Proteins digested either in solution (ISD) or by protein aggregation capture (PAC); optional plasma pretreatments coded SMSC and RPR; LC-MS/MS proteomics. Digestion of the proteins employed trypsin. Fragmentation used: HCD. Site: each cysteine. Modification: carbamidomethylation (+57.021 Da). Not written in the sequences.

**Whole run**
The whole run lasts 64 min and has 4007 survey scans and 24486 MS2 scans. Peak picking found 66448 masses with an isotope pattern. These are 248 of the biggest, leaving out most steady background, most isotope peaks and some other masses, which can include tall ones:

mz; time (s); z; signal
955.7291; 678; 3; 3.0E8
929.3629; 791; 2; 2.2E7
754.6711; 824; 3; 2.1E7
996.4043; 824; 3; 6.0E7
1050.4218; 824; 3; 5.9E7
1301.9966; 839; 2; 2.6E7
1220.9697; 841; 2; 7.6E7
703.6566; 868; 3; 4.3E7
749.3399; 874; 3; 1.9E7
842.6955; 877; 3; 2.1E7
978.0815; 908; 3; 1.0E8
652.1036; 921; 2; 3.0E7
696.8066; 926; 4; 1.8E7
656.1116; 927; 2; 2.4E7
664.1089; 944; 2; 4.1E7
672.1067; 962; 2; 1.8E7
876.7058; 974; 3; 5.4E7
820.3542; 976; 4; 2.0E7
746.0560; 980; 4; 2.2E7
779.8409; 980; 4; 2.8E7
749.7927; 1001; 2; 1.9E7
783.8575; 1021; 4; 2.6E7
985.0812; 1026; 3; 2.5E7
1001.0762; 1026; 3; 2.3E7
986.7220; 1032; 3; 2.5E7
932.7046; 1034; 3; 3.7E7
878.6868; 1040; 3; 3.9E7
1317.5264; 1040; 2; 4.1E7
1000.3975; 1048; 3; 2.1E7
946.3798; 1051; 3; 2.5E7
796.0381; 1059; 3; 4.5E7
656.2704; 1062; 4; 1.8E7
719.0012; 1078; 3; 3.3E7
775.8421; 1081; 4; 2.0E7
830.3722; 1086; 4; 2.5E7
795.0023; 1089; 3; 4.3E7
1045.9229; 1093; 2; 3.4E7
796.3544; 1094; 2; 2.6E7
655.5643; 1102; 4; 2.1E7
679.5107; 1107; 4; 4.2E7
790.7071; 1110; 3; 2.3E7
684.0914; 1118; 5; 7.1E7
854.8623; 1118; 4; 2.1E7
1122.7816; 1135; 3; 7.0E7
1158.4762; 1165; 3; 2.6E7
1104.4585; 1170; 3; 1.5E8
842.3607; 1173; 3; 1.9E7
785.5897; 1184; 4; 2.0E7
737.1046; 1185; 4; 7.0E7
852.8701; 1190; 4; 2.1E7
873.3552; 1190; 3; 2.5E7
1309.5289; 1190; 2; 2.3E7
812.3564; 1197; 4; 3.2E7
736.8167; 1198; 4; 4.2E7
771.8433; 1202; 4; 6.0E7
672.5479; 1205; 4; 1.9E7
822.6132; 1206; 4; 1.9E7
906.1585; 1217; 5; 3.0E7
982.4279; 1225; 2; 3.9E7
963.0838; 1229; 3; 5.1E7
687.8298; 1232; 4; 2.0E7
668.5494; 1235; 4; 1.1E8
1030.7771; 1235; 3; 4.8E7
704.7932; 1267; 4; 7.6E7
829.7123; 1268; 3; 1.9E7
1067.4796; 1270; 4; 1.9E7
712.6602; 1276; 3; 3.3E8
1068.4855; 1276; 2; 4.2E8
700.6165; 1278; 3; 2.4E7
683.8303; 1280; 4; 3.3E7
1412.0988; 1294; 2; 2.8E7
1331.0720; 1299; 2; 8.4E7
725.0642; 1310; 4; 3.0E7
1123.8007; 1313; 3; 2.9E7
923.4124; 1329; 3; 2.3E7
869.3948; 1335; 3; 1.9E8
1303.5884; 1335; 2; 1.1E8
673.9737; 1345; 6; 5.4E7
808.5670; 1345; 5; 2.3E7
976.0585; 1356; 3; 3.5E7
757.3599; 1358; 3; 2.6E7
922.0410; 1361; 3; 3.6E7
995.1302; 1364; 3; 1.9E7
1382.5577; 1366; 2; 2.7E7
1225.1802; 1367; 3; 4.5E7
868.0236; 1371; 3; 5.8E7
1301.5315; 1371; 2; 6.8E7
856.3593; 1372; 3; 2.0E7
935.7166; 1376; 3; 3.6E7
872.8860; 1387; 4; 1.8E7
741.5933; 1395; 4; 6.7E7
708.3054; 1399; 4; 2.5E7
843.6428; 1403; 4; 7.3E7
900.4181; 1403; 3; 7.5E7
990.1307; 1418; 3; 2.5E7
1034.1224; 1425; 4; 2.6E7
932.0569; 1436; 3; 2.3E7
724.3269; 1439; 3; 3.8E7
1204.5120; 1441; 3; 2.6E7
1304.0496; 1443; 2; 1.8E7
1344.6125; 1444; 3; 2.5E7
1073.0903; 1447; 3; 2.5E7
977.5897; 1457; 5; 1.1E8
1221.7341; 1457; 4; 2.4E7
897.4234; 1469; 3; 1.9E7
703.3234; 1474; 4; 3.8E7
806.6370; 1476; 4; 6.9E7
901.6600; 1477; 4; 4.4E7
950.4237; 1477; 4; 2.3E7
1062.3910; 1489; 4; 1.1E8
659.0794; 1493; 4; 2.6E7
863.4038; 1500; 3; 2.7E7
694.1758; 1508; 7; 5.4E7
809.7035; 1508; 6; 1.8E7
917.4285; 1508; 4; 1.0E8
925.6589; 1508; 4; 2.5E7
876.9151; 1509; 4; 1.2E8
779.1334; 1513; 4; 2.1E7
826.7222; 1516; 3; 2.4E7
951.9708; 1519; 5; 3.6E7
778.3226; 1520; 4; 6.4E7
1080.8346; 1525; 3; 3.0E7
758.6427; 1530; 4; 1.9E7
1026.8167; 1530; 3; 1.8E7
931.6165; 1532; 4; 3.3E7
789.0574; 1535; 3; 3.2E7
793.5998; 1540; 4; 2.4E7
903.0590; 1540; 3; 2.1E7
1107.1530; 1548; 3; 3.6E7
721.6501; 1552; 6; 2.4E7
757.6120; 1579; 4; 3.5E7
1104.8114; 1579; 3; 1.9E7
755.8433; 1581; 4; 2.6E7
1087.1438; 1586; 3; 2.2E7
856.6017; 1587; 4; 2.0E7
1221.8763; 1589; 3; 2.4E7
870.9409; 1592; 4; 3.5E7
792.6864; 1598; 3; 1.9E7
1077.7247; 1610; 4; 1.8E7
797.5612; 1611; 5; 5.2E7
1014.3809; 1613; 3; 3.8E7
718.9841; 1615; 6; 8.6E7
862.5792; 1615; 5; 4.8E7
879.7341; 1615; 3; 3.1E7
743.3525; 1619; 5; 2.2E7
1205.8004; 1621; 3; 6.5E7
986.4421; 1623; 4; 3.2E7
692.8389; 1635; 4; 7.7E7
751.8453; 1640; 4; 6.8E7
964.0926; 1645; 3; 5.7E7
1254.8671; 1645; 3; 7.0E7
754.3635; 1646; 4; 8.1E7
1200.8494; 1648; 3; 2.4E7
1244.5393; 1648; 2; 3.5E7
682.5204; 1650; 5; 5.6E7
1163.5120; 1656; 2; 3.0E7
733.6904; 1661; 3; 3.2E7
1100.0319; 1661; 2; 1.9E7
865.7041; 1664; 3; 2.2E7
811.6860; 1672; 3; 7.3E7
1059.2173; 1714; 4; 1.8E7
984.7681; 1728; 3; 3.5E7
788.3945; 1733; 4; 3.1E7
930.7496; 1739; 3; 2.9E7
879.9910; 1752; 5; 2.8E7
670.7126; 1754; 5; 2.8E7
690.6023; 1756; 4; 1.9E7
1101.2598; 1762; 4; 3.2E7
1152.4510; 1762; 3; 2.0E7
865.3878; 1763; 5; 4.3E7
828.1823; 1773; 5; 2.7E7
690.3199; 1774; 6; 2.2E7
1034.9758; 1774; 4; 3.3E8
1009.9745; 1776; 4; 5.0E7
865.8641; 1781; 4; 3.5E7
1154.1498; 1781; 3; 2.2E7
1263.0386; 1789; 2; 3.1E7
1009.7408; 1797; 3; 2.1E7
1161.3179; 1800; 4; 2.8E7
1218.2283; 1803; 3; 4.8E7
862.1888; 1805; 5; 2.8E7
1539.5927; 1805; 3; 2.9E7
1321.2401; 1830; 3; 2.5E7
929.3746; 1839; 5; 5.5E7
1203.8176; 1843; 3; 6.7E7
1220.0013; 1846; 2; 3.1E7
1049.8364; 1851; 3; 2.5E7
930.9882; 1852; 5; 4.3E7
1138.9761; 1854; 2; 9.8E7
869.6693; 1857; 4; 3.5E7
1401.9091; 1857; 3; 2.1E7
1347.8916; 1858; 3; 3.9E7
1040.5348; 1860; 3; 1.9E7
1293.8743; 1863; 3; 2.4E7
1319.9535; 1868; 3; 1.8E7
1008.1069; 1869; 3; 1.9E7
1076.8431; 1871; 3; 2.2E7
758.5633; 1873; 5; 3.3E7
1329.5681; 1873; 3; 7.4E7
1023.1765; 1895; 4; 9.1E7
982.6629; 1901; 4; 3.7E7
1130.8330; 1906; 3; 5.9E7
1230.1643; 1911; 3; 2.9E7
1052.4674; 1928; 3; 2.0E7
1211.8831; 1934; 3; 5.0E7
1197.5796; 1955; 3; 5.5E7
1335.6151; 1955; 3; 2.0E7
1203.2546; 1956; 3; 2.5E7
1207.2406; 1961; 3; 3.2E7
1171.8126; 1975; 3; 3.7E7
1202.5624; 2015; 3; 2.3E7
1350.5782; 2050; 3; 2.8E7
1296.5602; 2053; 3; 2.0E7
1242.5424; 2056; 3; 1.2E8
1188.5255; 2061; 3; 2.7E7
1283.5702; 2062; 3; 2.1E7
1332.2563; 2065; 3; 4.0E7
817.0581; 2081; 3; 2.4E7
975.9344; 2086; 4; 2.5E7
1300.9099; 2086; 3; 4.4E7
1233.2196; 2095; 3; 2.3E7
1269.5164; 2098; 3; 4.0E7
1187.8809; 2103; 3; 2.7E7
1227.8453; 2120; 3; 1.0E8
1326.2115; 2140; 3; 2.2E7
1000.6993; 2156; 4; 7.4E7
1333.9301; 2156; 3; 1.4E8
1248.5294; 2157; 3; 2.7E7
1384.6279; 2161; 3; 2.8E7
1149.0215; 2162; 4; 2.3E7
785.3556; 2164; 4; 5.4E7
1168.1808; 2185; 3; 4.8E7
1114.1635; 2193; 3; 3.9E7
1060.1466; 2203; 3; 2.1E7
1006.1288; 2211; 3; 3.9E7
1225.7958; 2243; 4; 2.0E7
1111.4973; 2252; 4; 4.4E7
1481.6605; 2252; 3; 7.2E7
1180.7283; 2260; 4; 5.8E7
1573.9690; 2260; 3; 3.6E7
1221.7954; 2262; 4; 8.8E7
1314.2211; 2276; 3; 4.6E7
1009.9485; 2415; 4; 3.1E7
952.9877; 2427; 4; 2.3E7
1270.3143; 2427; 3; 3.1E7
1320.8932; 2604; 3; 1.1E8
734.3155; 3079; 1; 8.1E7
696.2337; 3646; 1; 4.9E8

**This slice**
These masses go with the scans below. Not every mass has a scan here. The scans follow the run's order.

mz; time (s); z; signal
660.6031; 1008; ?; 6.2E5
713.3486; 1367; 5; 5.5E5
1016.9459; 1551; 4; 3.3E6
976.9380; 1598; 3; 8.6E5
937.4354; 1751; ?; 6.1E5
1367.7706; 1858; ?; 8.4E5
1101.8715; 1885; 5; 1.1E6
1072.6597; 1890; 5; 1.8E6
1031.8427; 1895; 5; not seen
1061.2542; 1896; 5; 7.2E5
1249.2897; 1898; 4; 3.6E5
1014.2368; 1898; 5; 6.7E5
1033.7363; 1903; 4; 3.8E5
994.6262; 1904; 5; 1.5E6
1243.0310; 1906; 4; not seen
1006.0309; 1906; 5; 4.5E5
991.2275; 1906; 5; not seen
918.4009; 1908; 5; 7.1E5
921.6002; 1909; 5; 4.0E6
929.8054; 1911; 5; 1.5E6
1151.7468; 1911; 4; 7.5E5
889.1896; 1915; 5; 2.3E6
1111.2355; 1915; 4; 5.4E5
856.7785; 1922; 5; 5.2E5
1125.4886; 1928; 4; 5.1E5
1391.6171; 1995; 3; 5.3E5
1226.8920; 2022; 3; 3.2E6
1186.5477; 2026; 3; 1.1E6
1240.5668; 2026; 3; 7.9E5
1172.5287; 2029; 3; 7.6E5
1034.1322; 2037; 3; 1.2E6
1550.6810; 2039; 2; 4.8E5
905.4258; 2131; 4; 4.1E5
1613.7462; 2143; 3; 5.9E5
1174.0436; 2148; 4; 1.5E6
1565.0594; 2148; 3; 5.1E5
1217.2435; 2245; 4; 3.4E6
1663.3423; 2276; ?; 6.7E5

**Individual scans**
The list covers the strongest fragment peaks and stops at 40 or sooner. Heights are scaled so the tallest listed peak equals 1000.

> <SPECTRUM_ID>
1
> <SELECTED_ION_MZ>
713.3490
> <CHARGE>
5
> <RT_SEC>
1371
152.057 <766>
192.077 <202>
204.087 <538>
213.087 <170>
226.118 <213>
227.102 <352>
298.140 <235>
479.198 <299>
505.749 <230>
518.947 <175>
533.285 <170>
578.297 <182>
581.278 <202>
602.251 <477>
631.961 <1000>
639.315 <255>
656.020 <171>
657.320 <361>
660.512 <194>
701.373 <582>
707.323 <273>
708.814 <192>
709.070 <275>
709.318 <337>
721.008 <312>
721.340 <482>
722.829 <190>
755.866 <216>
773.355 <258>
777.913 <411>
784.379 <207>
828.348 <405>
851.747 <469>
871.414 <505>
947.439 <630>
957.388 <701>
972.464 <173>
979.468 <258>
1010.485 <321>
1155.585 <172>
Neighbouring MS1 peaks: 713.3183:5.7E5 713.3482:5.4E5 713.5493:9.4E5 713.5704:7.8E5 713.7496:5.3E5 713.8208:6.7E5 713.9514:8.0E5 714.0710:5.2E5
Fragment annotation:
- 226.118: internal PAG
- 298.140: internal EAP
- 505.749: b9^2
- 581.278: y17^3
- 639.315: b6-H2O
- 657.320: b6
- 722.829: y14^2
- 773.355: y15^2
- 851.747: y26^3
- 871.414: y17^2
- 972.464: y19^2
- 1010.485: b9
Leading candidate: KAQEEAPQQPEAAAAVTTPVTPAGHGHPEANSNEK, 0.60

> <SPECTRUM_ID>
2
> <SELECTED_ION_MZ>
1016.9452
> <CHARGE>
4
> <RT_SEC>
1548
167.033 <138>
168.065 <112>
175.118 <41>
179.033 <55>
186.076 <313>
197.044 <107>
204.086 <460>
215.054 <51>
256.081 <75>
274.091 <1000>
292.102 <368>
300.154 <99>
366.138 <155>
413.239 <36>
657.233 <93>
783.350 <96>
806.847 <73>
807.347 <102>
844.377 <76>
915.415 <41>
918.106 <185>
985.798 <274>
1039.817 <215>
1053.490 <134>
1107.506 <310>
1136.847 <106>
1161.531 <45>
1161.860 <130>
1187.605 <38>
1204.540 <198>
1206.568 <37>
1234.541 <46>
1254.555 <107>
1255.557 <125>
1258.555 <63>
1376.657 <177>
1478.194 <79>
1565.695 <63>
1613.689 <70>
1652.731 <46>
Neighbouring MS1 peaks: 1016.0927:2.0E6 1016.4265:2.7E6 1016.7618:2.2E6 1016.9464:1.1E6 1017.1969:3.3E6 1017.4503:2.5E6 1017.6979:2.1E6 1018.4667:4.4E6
Fragment annotation: none
Leading candidate: not identified

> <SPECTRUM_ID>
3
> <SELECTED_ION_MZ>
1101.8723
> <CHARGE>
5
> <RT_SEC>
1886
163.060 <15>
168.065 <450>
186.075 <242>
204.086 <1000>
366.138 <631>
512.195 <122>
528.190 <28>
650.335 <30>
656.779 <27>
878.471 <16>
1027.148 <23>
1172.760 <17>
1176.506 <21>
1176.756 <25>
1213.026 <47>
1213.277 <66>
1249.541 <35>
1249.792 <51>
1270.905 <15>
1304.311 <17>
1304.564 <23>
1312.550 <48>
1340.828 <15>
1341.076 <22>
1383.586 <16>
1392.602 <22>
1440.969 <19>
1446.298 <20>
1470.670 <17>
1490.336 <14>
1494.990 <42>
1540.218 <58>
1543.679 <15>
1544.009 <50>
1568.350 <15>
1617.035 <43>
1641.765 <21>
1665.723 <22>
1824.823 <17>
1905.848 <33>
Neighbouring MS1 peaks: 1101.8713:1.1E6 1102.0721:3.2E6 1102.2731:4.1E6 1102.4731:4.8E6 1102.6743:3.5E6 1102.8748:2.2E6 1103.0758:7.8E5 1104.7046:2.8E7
Fragment annotation: none
Leading candidate: none found

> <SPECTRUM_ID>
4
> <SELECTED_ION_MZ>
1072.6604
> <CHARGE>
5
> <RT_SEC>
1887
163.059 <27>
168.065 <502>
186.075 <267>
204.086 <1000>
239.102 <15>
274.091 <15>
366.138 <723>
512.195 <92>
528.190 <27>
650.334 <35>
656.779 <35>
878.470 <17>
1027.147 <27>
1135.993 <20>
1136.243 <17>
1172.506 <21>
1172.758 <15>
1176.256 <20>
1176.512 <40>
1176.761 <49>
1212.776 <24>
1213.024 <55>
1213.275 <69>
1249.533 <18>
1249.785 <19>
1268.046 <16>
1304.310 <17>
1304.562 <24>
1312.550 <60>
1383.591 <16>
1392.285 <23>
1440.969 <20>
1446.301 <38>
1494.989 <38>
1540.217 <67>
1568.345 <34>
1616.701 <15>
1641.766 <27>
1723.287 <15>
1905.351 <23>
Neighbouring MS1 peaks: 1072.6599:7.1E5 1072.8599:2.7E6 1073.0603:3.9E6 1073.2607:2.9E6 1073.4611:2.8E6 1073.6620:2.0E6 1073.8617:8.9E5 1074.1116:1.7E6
Fragment annotation: none
Leading candidate: unknown

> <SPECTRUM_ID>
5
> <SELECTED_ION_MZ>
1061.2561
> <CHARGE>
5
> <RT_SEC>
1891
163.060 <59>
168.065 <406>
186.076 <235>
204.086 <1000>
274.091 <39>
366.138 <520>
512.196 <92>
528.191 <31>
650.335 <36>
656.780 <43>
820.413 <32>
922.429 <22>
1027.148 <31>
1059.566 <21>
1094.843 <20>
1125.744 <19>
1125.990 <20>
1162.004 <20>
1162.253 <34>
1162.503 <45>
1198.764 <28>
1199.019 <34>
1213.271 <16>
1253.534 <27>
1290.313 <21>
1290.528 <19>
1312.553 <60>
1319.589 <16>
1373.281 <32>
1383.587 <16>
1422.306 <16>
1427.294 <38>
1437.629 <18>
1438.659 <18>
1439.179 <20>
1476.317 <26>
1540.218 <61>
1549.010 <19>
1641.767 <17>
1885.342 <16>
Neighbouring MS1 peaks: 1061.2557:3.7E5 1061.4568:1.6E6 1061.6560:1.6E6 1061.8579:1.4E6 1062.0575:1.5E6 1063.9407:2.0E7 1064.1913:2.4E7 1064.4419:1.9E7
Fragment annotation: none
Leading candidate: no reliable match

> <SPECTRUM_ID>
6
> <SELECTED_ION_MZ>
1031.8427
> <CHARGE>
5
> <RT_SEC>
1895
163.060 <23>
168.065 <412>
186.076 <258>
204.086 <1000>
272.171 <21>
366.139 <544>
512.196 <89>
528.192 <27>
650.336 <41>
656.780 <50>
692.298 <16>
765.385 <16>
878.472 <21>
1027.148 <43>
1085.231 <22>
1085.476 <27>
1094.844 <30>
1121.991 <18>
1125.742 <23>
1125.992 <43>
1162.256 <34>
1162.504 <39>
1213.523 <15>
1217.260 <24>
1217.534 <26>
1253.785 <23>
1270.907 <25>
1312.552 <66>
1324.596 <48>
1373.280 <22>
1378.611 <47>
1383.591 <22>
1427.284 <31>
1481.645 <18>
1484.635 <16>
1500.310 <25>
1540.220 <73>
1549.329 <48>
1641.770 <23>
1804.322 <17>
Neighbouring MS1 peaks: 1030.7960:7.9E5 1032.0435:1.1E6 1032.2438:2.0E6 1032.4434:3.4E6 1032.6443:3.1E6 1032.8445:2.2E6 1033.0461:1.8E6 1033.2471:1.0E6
Fragment annotation:
- 168.065: oxonium HexNAc-2H2O
- 186.076: oxonium HexNAc-H2O
- 204.086: oxonium HexNAc
- 366.139: oxonium HexHexNAc
- 528.192: oxonium Hex2HexNAc
- 650.336: y6
- 656.780: y12^2
- 692.298: y13^2
- 765.385: b8
- 878.472: b9
- 1027.148: Y1^3
- 1094.844: Y2^3
- 1312.552: y12
- 1383.591: y13
- 1484.635: y14
- 1540.220: Y1^2
- 1641.770: Y2^2
Leading candidate: AEIHGGSLINLTWTAPGDDYDHGTAHK plus an N-glycan near 2279 Da; its composition is open, 0.90

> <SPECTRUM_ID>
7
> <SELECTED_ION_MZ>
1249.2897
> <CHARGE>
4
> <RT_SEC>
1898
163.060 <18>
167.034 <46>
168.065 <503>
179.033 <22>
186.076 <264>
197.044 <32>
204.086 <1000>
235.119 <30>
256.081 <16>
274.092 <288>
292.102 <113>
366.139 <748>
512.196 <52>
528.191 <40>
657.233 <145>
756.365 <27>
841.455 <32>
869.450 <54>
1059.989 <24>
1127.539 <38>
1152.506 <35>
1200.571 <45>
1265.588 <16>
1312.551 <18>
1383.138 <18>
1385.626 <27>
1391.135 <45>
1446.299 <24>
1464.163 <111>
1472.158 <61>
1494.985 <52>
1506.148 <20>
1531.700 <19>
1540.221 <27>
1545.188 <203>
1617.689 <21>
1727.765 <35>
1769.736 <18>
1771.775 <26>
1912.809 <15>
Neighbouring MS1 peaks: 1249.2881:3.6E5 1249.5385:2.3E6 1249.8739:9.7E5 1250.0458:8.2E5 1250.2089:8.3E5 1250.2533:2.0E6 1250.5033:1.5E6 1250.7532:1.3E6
Fragment annotation: none
Leading candidate: unidentified

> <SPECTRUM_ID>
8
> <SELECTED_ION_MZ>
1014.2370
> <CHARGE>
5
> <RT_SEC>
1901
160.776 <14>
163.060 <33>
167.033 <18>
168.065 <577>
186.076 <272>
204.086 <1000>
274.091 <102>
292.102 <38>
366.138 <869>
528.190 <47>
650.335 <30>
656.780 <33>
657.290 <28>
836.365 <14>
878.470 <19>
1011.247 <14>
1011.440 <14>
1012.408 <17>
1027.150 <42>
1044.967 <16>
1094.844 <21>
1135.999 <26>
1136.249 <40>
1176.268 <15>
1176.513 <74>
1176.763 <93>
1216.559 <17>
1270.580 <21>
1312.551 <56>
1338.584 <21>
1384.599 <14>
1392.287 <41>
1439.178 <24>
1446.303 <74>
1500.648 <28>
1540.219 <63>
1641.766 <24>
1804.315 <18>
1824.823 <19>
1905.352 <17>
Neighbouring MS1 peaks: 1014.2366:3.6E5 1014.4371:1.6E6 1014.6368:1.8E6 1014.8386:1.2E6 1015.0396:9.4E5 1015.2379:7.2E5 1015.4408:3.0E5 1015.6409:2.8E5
Fragment annotation: none
Leading candidate: unknown

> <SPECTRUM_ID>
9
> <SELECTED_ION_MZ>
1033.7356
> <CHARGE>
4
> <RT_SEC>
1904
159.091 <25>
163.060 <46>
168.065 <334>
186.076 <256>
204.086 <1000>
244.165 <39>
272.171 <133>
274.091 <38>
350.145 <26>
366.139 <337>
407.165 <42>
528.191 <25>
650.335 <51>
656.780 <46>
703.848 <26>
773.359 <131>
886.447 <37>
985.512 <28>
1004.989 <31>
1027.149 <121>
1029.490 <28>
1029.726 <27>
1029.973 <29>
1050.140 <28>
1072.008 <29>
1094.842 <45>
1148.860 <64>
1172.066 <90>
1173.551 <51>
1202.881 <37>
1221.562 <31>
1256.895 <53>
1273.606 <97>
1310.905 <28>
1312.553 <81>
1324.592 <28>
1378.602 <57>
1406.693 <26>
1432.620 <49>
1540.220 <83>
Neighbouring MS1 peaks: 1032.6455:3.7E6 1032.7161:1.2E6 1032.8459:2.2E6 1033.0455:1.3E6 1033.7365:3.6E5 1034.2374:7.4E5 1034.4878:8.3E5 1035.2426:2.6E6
Fragment annotation:
- 244.165: y2
- 703.848: b13^2
- 773.359: y7
- 886.447: y8
- 985.512: y9
- 1324.592: y12
- 1406.693: b13
Leading candidate: VTPDHVQNTATLEITSPTTESPHSYTS[Phospho]TAVIPNCGTPK, 0.15; alternatively VTPDHVQNTATLEITS[Phospho]PTTESPHSYTSTAVIPNCGTPK, 0.10; alternatively VTPDHVQNTATLEITSPTTES[Phospho]PHSYTSTAVIPNCGTPK, 0.10; alternatively VTPDHVQNTATLEITSPTTESPHSYTST[Phospho]AVIPNCGTPK, 0.05
The doubt is over which residue is modified.

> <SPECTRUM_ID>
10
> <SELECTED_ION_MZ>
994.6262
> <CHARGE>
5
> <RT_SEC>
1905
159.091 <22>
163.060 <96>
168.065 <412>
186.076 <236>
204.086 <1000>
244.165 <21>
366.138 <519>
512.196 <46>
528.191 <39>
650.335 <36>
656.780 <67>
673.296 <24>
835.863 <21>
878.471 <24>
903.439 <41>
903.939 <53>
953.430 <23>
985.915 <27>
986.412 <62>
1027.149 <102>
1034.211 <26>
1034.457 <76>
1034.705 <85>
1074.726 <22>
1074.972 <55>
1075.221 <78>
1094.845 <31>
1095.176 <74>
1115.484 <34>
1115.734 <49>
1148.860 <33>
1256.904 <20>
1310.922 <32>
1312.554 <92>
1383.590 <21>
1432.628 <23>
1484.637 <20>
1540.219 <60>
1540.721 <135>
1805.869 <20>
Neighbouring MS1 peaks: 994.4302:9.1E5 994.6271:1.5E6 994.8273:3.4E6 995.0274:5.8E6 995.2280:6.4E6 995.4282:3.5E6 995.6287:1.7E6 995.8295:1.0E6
Fragment annotation:
- 159.091: imm W
- 168.065: oxonium HexNAc-2H2O
- 186.076: oxonium HexNAc-H2O
- 204.086: oxonium HexNAc
- 366.138: oxonium HexHexNAc
- 512.196: oxonium HexHexNAcFuc
- 528.191: oxonium Hex2HexNAc
- 650.335: y6
- 656.780: y12^2
- 835.863: y15^2
- 878.471: b9
- 1027.149: Y1^3
- 1094.845: Y2^3
- 1095.176: Y2^3 13C
- 1148.860: Y3^3
- 1256.904: Y5^3
- 1312.554: y12
- 1383.590: y13
- 1484.637: y14
- 1540.219: Y1^2
- 1540.721: Y1^2 13C
Leading candidate: AEIHGGSLIN[Glycan:HexNAc4Hex7Fuc1]LTWTAPGDDYDHGTAHK, 0.90

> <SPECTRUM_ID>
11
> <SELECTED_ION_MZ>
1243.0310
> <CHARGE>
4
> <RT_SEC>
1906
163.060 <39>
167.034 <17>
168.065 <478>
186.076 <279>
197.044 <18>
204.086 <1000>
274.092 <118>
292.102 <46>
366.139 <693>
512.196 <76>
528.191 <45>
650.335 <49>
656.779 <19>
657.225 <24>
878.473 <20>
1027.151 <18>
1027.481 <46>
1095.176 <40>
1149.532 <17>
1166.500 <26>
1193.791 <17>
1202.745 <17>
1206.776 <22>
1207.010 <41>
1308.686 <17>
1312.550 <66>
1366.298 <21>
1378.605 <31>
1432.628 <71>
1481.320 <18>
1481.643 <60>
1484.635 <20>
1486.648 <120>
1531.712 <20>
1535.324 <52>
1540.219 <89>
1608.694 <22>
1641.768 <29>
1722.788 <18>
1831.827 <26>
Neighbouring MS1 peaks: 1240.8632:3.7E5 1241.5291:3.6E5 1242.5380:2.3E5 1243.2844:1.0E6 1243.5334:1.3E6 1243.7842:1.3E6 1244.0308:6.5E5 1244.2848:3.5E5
Fragment annotation: none
Leading candidate: no reliable match

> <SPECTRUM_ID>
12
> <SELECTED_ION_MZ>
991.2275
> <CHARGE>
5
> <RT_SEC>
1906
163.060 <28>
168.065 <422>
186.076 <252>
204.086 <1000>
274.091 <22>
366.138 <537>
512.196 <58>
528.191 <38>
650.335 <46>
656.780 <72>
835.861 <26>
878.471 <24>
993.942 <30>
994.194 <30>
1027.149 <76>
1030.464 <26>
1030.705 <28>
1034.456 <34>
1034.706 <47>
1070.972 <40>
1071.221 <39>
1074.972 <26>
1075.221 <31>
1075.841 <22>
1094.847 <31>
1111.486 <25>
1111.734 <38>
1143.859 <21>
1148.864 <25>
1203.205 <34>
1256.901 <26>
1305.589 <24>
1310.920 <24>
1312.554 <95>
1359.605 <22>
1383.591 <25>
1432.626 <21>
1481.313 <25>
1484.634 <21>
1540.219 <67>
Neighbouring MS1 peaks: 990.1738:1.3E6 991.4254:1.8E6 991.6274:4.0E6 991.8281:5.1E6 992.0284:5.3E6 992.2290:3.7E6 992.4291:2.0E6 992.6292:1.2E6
Fragment annotation:
- 168.065: oxonium HexNAc-2H2O
- 186.076: oxonium HexNAc-H2O
- 204.086: oxonium HexNAc
- 274.091: oxonium NeuAc-H2O
- 366.138: oxonium HexHexNAc
- 528.191: oxonium Hex2HexNAc
- 650.335: y6
- 656.780: y12^2
- 835.861: y15^2
- 878.471: b9
- 1027.149: Y1^3
- 1094.847: Y2^3
- 1148.864: Y3^3
- 1256.901: Y5^3
- 1312.554: y12
- 1383.591: y13
- 1484.634: y14
- 1540.219: Y1^2
Leading candidate: AEIHGGSLINLTWTAPGDDYDHGTAHK, glycosylated (about 2076 Da of glycan, composition uncertain), 0.90

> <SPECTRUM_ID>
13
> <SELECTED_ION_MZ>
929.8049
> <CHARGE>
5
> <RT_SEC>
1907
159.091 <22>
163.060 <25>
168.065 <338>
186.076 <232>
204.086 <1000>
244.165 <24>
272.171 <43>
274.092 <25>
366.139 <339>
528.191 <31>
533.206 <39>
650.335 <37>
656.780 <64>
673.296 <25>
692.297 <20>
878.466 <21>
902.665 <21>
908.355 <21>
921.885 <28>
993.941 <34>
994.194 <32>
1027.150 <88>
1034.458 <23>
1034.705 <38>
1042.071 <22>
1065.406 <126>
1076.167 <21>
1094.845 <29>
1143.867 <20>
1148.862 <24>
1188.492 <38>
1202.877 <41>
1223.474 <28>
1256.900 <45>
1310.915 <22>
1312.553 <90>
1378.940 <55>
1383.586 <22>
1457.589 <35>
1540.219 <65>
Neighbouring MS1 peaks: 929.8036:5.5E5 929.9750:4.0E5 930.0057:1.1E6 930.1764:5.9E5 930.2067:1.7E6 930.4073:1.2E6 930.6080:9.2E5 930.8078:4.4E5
Fragment annotation: none
Leading candidate: no confident match

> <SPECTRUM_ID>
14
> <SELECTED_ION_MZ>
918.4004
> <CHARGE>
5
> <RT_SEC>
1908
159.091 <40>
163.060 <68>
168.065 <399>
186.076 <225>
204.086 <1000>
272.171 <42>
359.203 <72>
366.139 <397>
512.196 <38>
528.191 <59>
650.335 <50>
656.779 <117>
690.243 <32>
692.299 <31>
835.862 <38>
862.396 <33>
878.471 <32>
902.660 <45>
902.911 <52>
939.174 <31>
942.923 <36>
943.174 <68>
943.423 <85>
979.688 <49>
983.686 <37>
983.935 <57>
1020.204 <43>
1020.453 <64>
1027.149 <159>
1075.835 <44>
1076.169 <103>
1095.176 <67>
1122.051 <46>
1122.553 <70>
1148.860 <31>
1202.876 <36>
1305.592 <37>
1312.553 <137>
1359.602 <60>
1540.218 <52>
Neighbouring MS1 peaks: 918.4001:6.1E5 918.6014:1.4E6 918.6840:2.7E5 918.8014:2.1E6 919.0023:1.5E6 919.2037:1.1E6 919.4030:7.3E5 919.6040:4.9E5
Fragment annotation:
- 159.091: imm W
- 168.065: oxonium HexNAc-2H2O
- 186.076: oxonium HexNAc-H2O
- 204.086: oxonium HexNAc
- 366.139: oxonium HexHexNAc
- 512.196: oxonium HexHexNAcFuc
- 528.191: oxonium Hex2HexNAc
- 650.335: y6
- 656.779: y12^2
- 692.299: y13^2
- 835.862: y15^2
- 878.471: b9
- 942.923: y17^2
- 1027.149: Y1^3
- 1075.835: Y1+Fuc^3
- 1076.169: Y1+Fuc^3 13C
- 1148.860: Y3^3
- 1202.876: Y4^3
- 1312.553: y12
- 1540.218: Y1^2
Leading candidate: AEIHGGSLINLTWTAPGDDYDHGTAHK with an N-glycan of about 1712 Da, composition not settled, 0.90

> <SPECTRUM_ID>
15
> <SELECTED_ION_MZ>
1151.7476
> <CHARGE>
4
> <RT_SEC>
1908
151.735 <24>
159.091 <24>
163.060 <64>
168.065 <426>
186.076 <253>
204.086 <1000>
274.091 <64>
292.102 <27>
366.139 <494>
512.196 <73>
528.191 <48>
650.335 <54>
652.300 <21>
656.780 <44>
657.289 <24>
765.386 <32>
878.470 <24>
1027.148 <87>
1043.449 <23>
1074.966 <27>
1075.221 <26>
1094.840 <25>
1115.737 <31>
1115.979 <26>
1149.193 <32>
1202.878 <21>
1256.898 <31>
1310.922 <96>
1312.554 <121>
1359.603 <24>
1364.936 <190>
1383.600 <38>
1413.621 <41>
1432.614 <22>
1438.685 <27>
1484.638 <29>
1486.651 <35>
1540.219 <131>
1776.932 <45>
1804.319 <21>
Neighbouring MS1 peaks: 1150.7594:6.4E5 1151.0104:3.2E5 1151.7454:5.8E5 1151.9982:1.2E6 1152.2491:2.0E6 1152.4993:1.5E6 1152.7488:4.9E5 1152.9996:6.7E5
Fragment annotation:
- 159.091: imm W
- 168.065: oxonium HexNAc-2H2O
- 186.076: oxonium HexNAc-H2O
- 204.086: oxonium HexNAc
- 366.139: oxonium HexHexNAc
- 512.196: oxonium HexHexNAcFuc
- 528.191: oxonium Hex2HexNAc
- 650.335: y6
- 652.300: b7
- 656.780: y12^2
- 765.386: b8
- 878.470: b9
- 1027.148: Y1^3
- 1043.449: y9
- 1094.840: Y2^3
- 1202.878: Y4^3
- 1256.898: Y5^3
- 1312.554: y12
- 1383.600: y13
- 1438.685: Y0^2
- 1484.638: y14
- 1540.219: Y1^2
Leading candidate: AEIHGGSLINLTWTAPGDDYDHGTAHK carrying about 1728 Da of N-glycan of unsettled composition, 0.90

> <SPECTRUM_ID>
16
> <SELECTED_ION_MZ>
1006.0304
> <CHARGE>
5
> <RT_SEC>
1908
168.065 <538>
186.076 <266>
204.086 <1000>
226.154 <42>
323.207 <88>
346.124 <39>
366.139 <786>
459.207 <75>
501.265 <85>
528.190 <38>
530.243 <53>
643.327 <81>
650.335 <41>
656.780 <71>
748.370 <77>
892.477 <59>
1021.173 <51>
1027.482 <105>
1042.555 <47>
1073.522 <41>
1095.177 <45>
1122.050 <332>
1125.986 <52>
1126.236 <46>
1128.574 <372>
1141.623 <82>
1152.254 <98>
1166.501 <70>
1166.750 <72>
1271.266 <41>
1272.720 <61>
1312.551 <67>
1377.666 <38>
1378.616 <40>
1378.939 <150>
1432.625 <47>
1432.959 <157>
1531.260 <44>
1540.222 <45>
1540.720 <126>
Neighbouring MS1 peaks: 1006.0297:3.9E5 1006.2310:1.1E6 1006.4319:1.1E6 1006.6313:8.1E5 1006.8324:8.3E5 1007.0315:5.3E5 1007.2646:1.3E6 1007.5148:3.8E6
Fragment annotation: none
Leading candidate: no confident match

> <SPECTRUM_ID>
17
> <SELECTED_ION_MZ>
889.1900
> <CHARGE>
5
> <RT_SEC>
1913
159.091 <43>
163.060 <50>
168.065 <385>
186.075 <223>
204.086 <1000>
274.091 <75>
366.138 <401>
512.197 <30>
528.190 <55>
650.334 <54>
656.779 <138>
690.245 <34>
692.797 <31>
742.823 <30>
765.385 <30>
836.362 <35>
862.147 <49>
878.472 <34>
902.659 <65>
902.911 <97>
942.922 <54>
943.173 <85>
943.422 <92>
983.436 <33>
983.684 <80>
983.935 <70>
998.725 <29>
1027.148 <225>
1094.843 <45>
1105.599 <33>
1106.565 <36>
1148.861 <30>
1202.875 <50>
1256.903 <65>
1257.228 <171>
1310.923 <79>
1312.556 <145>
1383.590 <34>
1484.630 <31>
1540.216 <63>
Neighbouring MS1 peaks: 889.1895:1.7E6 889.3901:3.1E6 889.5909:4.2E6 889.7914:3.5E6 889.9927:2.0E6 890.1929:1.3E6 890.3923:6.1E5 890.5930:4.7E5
Fragment annotation:
- 159.091: imm W
- 168.065: oxonium HexNAc-2H2O
- 186.075: oxonium HexNAc-H2O
- 204.086: oxonium HexNAc
- 366.138: oxonium HexHexNAc
- 512.197: oxonium HexHexNAcFuc
- 528.190: oxonium Hex2HexNAc
- 650.334: y6
- 656.779: y12^2
- 742.823: y14^2
- 765.385: b8
- 878.472: b9
- 942.922: y17^2
- 943.422: y17^2 13C
- 1027.148: Y1^3
- 1094.843: Y2^3
- 1105.599: b11
- 1148.861: Y3^3
- 1202.875: Y4^3
- 1256.903: Y5^3
- 1257.228: Y5^3 13C
- 1312.556: y12
- 1383.590: y13
- 1484.630: y14
- 1540.216: Y1^2
Leading candidate: AEIHGGSLINLTWTAPGDDYDHGTAHK, glycosylated (about 1566 Da of glycan, composition uncertain), 0.90

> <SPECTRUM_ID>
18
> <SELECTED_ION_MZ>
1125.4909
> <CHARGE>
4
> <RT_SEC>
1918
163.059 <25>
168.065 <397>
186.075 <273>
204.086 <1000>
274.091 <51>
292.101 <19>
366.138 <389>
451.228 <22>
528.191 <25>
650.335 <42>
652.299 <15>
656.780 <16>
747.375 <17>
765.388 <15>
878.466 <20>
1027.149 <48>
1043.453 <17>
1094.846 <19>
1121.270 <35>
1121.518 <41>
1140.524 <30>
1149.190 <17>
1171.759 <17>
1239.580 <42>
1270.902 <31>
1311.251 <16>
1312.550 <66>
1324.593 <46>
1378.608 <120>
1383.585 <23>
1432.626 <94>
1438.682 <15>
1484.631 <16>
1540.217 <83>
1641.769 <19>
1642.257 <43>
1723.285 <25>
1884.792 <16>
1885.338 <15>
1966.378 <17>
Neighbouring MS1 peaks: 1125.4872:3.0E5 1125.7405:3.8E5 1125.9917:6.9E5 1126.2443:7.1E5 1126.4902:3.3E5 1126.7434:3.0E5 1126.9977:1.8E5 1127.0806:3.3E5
Fragment annotation:
- 168.065: oxonium HexNAc-2H2O
- 186.075: oxonium HexNAc-H2O
- 204.086: oxonium HexNAc
- 366.138: oxonium HexHexNAc
- 451.228: b4
- 528.191: oxonium Hex2HexNAc
- 650.335: y6
- 652.299: b7
- 656.780: y12^2
- 747.375: b8-H2O
- 765.388: b8
- 878.466: b9
- 1027.149: Y1^3
- 1043.453: y9
- 1094.846: Y2^3
- 1312.550: y12
- 1383.585: y13
- 1438.682: Y0^2
- 1484.631: y14
- 1540.217: Y1^2
- 1641.769: Y2^2
- 1642.257: Y2^2 13C
Leading candidate: AEIHGGSLINLTWTAPGDDYDHGTAHK with an N-glycan of about 1623 Da, composition not settled, 0.90

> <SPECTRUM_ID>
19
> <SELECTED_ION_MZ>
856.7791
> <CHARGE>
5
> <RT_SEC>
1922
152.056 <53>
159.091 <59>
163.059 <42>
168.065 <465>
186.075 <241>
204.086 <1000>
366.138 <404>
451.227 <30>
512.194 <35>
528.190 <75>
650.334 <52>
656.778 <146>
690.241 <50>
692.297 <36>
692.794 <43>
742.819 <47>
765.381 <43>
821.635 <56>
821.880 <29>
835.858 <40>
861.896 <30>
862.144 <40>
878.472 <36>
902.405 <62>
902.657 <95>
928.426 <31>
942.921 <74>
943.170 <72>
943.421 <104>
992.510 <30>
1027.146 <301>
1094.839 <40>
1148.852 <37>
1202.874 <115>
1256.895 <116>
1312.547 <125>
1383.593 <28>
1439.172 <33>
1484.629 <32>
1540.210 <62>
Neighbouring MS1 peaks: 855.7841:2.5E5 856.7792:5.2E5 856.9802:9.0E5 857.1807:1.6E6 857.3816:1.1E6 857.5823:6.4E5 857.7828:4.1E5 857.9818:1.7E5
Fragment annotation:
- 159.091: imm W
- 168.065: oxonium HexNAc-2H2O
- 186.075: oxonium HexNAc-H2O
- 204.086: oxonium HexNAc
- 366.138: oxonium HexHexNAc
- 451.227: b4
- 512.194: oxonium HexHexNAcFuc
- 528.190: oxonium Hex2HexNAc
- 650.334: y6
- 656.778: y12^2
- 692.297: y13^2
- 692.794: y13^2 13C
- 742.819: y14^2
- 765.381: b8
- 835.858: y15^2
- 861.896: Y3^4
- 862.144: Y3^4 13C
- 878.472: b9
- 902.405: Y4^4
- 902.657: Y4^4 13C
- 928.426: y8
- 942.921: y17^2
- 943.421: y17^2 13C
- 992.510: b10
- 1027.146: Y1^3
- 1094.839: Y2^3
- 1148.852: Y3^3
- 1202.874: Y4^3
- 1256.895: Y5^3
- 1312.547: y12
- 1383.593: y13
- 1484.629: y14
- 1540.210: Y1^2
Leading candidate: AEIHGGSLIN[Glycan:HexNAc3Hex4Fuc1]LTWTAPGDDYDHGTAHK, 0.90

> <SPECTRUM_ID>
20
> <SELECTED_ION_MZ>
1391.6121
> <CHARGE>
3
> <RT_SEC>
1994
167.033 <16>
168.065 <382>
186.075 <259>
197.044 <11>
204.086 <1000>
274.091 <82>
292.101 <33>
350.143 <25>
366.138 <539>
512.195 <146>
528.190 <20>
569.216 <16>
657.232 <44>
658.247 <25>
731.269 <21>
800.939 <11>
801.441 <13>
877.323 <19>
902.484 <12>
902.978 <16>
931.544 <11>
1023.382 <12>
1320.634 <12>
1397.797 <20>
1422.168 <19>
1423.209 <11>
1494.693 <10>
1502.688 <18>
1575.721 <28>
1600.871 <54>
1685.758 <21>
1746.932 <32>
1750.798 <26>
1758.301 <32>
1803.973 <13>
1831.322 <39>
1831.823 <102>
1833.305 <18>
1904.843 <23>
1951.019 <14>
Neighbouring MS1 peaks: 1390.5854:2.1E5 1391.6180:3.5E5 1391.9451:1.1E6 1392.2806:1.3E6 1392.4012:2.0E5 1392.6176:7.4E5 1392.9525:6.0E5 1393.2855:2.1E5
Fragment annotation: none
Leading candidate: no reliable match

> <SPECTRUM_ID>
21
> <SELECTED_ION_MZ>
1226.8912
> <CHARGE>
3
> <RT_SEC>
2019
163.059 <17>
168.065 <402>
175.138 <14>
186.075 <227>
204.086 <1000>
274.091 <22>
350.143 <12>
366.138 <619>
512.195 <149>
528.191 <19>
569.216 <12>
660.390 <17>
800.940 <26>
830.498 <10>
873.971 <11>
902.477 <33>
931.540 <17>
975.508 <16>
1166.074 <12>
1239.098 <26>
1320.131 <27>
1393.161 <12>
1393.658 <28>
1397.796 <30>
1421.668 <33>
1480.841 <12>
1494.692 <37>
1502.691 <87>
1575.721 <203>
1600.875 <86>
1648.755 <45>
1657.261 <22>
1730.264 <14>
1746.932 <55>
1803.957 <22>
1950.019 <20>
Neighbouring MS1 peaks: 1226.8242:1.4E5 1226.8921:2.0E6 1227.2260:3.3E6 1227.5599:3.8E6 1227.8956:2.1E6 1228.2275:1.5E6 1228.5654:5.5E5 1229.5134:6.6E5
Fragment annotation:
- 168.065: oxonium HexNAc-2H2O
- 186.075: oxonium HexNAc-H2O
- 204.086: oxonium HexNAc
- 366.138: oxonium HexHexNAc
- 512.195: oxonium HexHexNAcFuc
- 528.191: oxonium Hex2HexNAc
- 660.390: y6
- 800.940: Y1^2
- 830.498: y8
- 873.971: Y1+Fuc^2
- 902.477: Y2^2
- 931.540: y9
- 975.508: Y2+Fuc^2
- 1397.796: Y0
- 1600.875: Y1
- 1746.932: Y1+Fuc
- 1803.957: Y2
- 1950.019: Y2+Fuc
Leading candidate: VPGNVTAVLGETLK, glycosylated (about 2280 Da of glycan, composition uncertain), taking the precursor as the M+1 isotope peak, 0.90

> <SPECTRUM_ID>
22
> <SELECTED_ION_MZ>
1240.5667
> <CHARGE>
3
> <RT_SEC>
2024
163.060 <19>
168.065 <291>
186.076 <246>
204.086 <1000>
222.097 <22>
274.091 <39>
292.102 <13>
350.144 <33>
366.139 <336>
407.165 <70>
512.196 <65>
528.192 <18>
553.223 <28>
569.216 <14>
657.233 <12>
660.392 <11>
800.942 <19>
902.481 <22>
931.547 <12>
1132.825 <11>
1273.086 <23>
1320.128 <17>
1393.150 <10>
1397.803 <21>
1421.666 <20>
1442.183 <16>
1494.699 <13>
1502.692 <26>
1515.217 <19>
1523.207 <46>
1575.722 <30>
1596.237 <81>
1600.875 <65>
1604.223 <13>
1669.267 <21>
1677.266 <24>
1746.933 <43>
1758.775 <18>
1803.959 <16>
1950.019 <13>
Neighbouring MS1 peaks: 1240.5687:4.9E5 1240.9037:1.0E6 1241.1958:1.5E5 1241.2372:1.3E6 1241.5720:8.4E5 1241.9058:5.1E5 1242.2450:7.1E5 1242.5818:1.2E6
Fragment annotation: none
Leading candidate: unassigned

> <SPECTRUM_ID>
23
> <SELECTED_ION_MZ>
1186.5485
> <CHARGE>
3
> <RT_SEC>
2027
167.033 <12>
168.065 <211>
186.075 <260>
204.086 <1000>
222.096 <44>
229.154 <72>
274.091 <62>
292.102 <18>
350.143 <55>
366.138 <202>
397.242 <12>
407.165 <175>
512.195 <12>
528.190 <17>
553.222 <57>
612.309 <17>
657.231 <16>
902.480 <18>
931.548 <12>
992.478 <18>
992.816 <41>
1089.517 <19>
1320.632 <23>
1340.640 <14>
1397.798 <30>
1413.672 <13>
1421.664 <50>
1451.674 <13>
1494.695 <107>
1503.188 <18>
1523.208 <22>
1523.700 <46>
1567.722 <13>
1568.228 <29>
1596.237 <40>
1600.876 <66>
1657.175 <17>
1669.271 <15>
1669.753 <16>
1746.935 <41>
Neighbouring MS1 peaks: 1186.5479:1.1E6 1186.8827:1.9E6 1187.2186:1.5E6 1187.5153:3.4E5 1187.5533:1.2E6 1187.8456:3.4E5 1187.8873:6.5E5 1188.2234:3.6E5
Fragment annotation: none
Leading candidate: none found

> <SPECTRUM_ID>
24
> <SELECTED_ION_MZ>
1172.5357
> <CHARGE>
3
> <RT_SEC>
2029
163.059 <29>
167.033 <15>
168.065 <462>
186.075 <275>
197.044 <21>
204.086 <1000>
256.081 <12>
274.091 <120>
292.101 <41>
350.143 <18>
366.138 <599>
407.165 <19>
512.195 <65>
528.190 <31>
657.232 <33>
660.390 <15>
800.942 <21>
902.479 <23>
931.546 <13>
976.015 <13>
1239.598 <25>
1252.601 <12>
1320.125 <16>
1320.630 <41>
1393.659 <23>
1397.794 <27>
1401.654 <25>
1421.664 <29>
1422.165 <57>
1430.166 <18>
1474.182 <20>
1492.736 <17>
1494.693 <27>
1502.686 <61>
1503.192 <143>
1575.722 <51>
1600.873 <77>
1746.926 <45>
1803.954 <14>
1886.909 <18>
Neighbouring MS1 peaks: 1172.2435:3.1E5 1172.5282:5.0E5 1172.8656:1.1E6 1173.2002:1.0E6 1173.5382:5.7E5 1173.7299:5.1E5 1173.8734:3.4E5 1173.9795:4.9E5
Fragment annotation: none
Leading candidate: unknown

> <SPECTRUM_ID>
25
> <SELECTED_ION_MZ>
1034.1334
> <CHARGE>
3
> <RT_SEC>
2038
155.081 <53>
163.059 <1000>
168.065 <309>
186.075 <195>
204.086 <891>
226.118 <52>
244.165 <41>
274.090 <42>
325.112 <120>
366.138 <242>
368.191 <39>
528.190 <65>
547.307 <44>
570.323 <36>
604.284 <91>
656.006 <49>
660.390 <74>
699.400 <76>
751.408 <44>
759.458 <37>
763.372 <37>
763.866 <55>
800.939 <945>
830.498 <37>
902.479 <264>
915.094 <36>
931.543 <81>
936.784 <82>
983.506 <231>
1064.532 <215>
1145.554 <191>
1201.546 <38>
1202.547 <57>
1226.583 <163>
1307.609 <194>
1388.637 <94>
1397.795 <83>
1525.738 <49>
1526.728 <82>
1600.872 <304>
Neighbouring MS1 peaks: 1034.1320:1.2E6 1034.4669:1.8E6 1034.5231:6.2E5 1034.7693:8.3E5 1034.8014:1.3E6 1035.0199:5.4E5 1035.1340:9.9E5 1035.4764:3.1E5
Fragment annotation:
- 155.081: internal PG
- 168.065: oxonium HexNAc-2H2O
- 186.075: oxonium HexNAc-H2O
- 204.086: oxonium HexNAc
- 366.138: oxonium HexHexNAc
- 368.191: b4
- 528.190: oxonium Hex2HexNAc
- 547.307: y5
- 656.006: Y3^3
- 660.390: y6
- 699.400: Y0^2
- 759.458: y7
- 800.939: Y1^2
- 830.498: y8
- 902.479: Y2^2
- 931.543: y9
- 983.506: Y3^2
- 1064.532: Y4^2
- 1145.554: Y5^2
- 1397.795: Y0
- 1600.872: Y1
Leading candidate: VPGNVTAVLGETLK, glycosylated (about 1703 Da of glycan, composition uncertain), 0.90

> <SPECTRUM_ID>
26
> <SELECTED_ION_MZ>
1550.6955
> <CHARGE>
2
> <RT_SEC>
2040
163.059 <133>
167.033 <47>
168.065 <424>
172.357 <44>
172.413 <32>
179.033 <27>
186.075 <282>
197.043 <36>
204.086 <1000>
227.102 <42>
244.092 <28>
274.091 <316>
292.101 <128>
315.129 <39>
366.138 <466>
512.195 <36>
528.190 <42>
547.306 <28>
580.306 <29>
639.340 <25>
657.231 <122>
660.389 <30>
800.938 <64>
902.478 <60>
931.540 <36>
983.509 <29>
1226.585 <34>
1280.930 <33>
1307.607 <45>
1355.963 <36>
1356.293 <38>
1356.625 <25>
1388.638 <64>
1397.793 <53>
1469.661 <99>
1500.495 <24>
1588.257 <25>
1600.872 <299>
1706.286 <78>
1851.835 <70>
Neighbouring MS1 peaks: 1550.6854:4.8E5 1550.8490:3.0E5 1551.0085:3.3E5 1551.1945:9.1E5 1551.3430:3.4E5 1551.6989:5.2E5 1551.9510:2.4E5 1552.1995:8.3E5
Fragment annotation:
- 168.065: oxonium HexNAc-2H2O
- 186.075: oxonium HexNAc-H2O
- 204.086: oxonium HexNAc
- 366.138: oxonium HexHexNAc
- 528.190: oxonium Hex2HexNAc
- 547.306: y5
- 639.340: b7
- 660.389: y6
- 800.938: Y1^2
- 902.478: Y2^2
- 931.540: y9
- 983.509: Y3^2
- 1397.793: Y0
- 1600.872: Y1
Leading candidate: VPGNVTAVLGETLK with an N-glycan of about 1703 Da, composition not settled, 0.90

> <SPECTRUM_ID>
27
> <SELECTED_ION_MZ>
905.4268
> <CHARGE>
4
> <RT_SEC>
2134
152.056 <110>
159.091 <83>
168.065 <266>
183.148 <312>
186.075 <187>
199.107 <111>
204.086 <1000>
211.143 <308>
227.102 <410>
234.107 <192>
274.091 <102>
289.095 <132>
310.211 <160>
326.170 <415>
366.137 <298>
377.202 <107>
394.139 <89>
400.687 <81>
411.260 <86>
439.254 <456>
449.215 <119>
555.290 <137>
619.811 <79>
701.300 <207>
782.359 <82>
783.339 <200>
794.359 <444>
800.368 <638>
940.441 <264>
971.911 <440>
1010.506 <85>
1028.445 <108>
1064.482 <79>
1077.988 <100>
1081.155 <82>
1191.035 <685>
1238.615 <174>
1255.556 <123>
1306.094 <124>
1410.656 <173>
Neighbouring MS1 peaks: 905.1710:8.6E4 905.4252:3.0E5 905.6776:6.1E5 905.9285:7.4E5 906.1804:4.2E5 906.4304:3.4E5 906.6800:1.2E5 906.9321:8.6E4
Fragment annotation:
- 183.148: internal PI-CO
- 199.107: internal EP-CO
- 211.143: internal PI
- 227.102: internal EP
- 289.095: b2
- 310.211: internal LVP
- 326.170: internal VEP
- 377.202: y3
- 439.254: internal PIVE
- 701.300: b6
- 782.359: b7-H2O
- 783.339: b7-NH3
- 794.359: y20^3
- 800.368: b7
- 940.441: y24^3
- 971.911: y16^2
- 1010.506: b9
- 1028.445: y17^2
- 1064.482: y8
- 1077.988: y18^2
- 1191.035: y20^2
- 1238.615: b11
- 1255.556: y21^2
Leading candidate: CQQNGLVPIVEPEVIPDGDHDLEHCQYVTEK, 0.90

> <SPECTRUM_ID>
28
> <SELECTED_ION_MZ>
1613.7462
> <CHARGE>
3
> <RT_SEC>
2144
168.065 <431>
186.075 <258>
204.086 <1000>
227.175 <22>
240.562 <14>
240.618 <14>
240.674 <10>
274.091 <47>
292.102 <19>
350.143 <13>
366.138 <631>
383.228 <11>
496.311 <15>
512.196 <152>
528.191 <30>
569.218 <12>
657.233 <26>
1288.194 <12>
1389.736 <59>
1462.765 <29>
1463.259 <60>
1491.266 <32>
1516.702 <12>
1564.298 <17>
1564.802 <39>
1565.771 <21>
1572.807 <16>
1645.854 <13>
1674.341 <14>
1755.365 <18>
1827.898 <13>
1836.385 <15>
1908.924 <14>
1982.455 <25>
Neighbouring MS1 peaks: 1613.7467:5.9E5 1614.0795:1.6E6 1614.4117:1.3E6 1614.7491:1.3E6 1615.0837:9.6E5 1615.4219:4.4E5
Fragment annotation: none
Leading candidate: not identified

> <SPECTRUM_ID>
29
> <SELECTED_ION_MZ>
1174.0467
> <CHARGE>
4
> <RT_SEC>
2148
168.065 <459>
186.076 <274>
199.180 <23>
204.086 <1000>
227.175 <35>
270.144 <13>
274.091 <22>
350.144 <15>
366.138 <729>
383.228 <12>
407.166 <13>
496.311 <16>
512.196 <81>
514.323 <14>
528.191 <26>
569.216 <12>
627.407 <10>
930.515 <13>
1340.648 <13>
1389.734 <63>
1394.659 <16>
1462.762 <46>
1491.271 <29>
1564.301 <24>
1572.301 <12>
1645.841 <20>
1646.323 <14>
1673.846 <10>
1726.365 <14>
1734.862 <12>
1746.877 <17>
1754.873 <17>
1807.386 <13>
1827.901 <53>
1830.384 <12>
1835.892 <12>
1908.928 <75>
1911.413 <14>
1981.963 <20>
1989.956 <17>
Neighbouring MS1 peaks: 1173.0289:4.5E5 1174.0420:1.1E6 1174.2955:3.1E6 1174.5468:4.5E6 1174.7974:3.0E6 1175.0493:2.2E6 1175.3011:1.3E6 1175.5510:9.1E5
Fragment annotation: none
Leading candidate: not identified

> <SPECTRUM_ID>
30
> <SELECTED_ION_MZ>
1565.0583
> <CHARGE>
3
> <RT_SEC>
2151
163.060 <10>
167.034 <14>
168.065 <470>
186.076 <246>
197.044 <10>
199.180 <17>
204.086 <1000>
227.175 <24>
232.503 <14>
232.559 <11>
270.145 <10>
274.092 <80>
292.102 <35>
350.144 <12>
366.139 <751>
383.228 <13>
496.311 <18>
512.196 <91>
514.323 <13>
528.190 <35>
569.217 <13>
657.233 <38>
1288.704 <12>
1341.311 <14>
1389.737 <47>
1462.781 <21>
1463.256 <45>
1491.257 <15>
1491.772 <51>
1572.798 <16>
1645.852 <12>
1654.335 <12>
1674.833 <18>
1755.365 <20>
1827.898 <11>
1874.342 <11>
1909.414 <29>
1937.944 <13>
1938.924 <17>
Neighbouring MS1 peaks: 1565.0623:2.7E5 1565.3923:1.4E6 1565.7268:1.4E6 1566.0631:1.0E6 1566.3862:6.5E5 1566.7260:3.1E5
Fragment annotation: none
Leading candidate: none found

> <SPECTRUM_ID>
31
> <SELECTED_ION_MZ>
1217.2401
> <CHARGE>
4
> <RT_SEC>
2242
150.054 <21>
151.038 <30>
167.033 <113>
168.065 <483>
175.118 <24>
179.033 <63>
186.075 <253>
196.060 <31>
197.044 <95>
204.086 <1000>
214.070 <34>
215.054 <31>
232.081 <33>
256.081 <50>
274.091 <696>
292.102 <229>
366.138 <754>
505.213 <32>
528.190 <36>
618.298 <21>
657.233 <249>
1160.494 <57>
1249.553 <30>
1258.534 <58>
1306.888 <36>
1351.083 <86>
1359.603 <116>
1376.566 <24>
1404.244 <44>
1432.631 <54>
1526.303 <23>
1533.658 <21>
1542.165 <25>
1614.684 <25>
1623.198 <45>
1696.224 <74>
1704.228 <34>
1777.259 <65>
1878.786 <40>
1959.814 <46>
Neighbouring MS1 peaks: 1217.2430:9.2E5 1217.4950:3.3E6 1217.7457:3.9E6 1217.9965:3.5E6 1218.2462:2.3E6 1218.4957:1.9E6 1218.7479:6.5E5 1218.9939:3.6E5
Fragment annotation: none
Leading candidate: no reliable match

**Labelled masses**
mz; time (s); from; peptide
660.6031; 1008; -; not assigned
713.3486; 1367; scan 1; KAQEEAPQQPEAAAAVTTPVTPAGHGHPEANSNEK (uncertain)
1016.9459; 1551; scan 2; not assigned
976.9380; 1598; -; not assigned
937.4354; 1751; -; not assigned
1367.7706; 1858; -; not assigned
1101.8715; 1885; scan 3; not assigned
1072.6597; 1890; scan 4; not assigned
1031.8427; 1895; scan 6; AEIHGGSLINLTWTAPGDDYDHGTAHK with an N-glycan of about 2279 Da, composition not settled
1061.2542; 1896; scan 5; not assigned
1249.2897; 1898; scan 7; not assigned
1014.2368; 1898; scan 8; not assigned
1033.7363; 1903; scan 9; VTPDHVQNTATLEITSPTTESPHSYTS[Phospho]TAVIPNCGTPK (only a guess)
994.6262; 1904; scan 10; AEIHGGSLIN[Glycan:HexNAc4Hex7Fuc1]LTWTAPGDDYDHGTAHK
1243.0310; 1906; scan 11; not assigned
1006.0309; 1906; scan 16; not assigned
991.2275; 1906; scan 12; AEIHGGSLINLTWTAPGDDYDHGTAHK, glycosylated (about 2076 Da of glycan, composition uncertain)
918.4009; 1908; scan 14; AEIHGGSLINLTWTAPGDDYDHGTAHK carrying about 1712 Da of N-glycan of unsettled composition
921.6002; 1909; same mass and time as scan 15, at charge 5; AEIHGGSLINLTWTAPGDDYDHGTAHK, glycosylated (about 1728 Da of glycan, composition uncertain)
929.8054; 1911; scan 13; not assigned
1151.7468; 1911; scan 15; AEIHGGSLINLTWTAPGDDYDHGTAHK plus an N-glycan near 1728 Da; its composition is open
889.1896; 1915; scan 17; AEIHGGSLINLTWTAPGDDYDHGTAHK, glycosylated (about 1566 Da of glycan, composition uncertain)
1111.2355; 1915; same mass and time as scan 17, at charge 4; AEIHGGSLINLTWTAPGDDYDHGTAHK plus an N-glycan near 1566 Da; its composition is open
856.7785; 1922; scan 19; AEIHGGSLIN[Glycan:HexNAc3Hex4Fuc1]LTWTAPGDDYDHGTAHK
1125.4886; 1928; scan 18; AEIHGGSLINLTWTAPGDDYDHGTAHK, glycosylated (about 1623 Da of glycan, composition uncertain)
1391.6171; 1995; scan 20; not assigned
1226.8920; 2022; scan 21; VPGNVTAVLGETLK with an N-glycan of about 2280 Da, composition not settled, taking the precursor as the M+1 isotope peak
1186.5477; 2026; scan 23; not assigned
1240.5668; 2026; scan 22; not assigned
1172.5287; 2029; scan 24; not assigned
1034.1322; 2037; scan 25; VPGNVTAVLGETLK, glycosylated (about 1703 Da of glycan, composition uncertain)
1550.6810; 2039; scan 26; VPGNVTAVLGETLK carrying about 1703 Da of N-glycan of unsettled composition
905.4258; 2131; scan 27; CQQNGLVPIVEPEVIPDGDHDLEHCQYVTEK
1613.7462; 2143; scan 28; not assigned
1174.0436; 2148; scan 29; not assigned
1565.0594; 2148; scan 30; not assigned
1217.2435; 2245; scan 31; not assigned
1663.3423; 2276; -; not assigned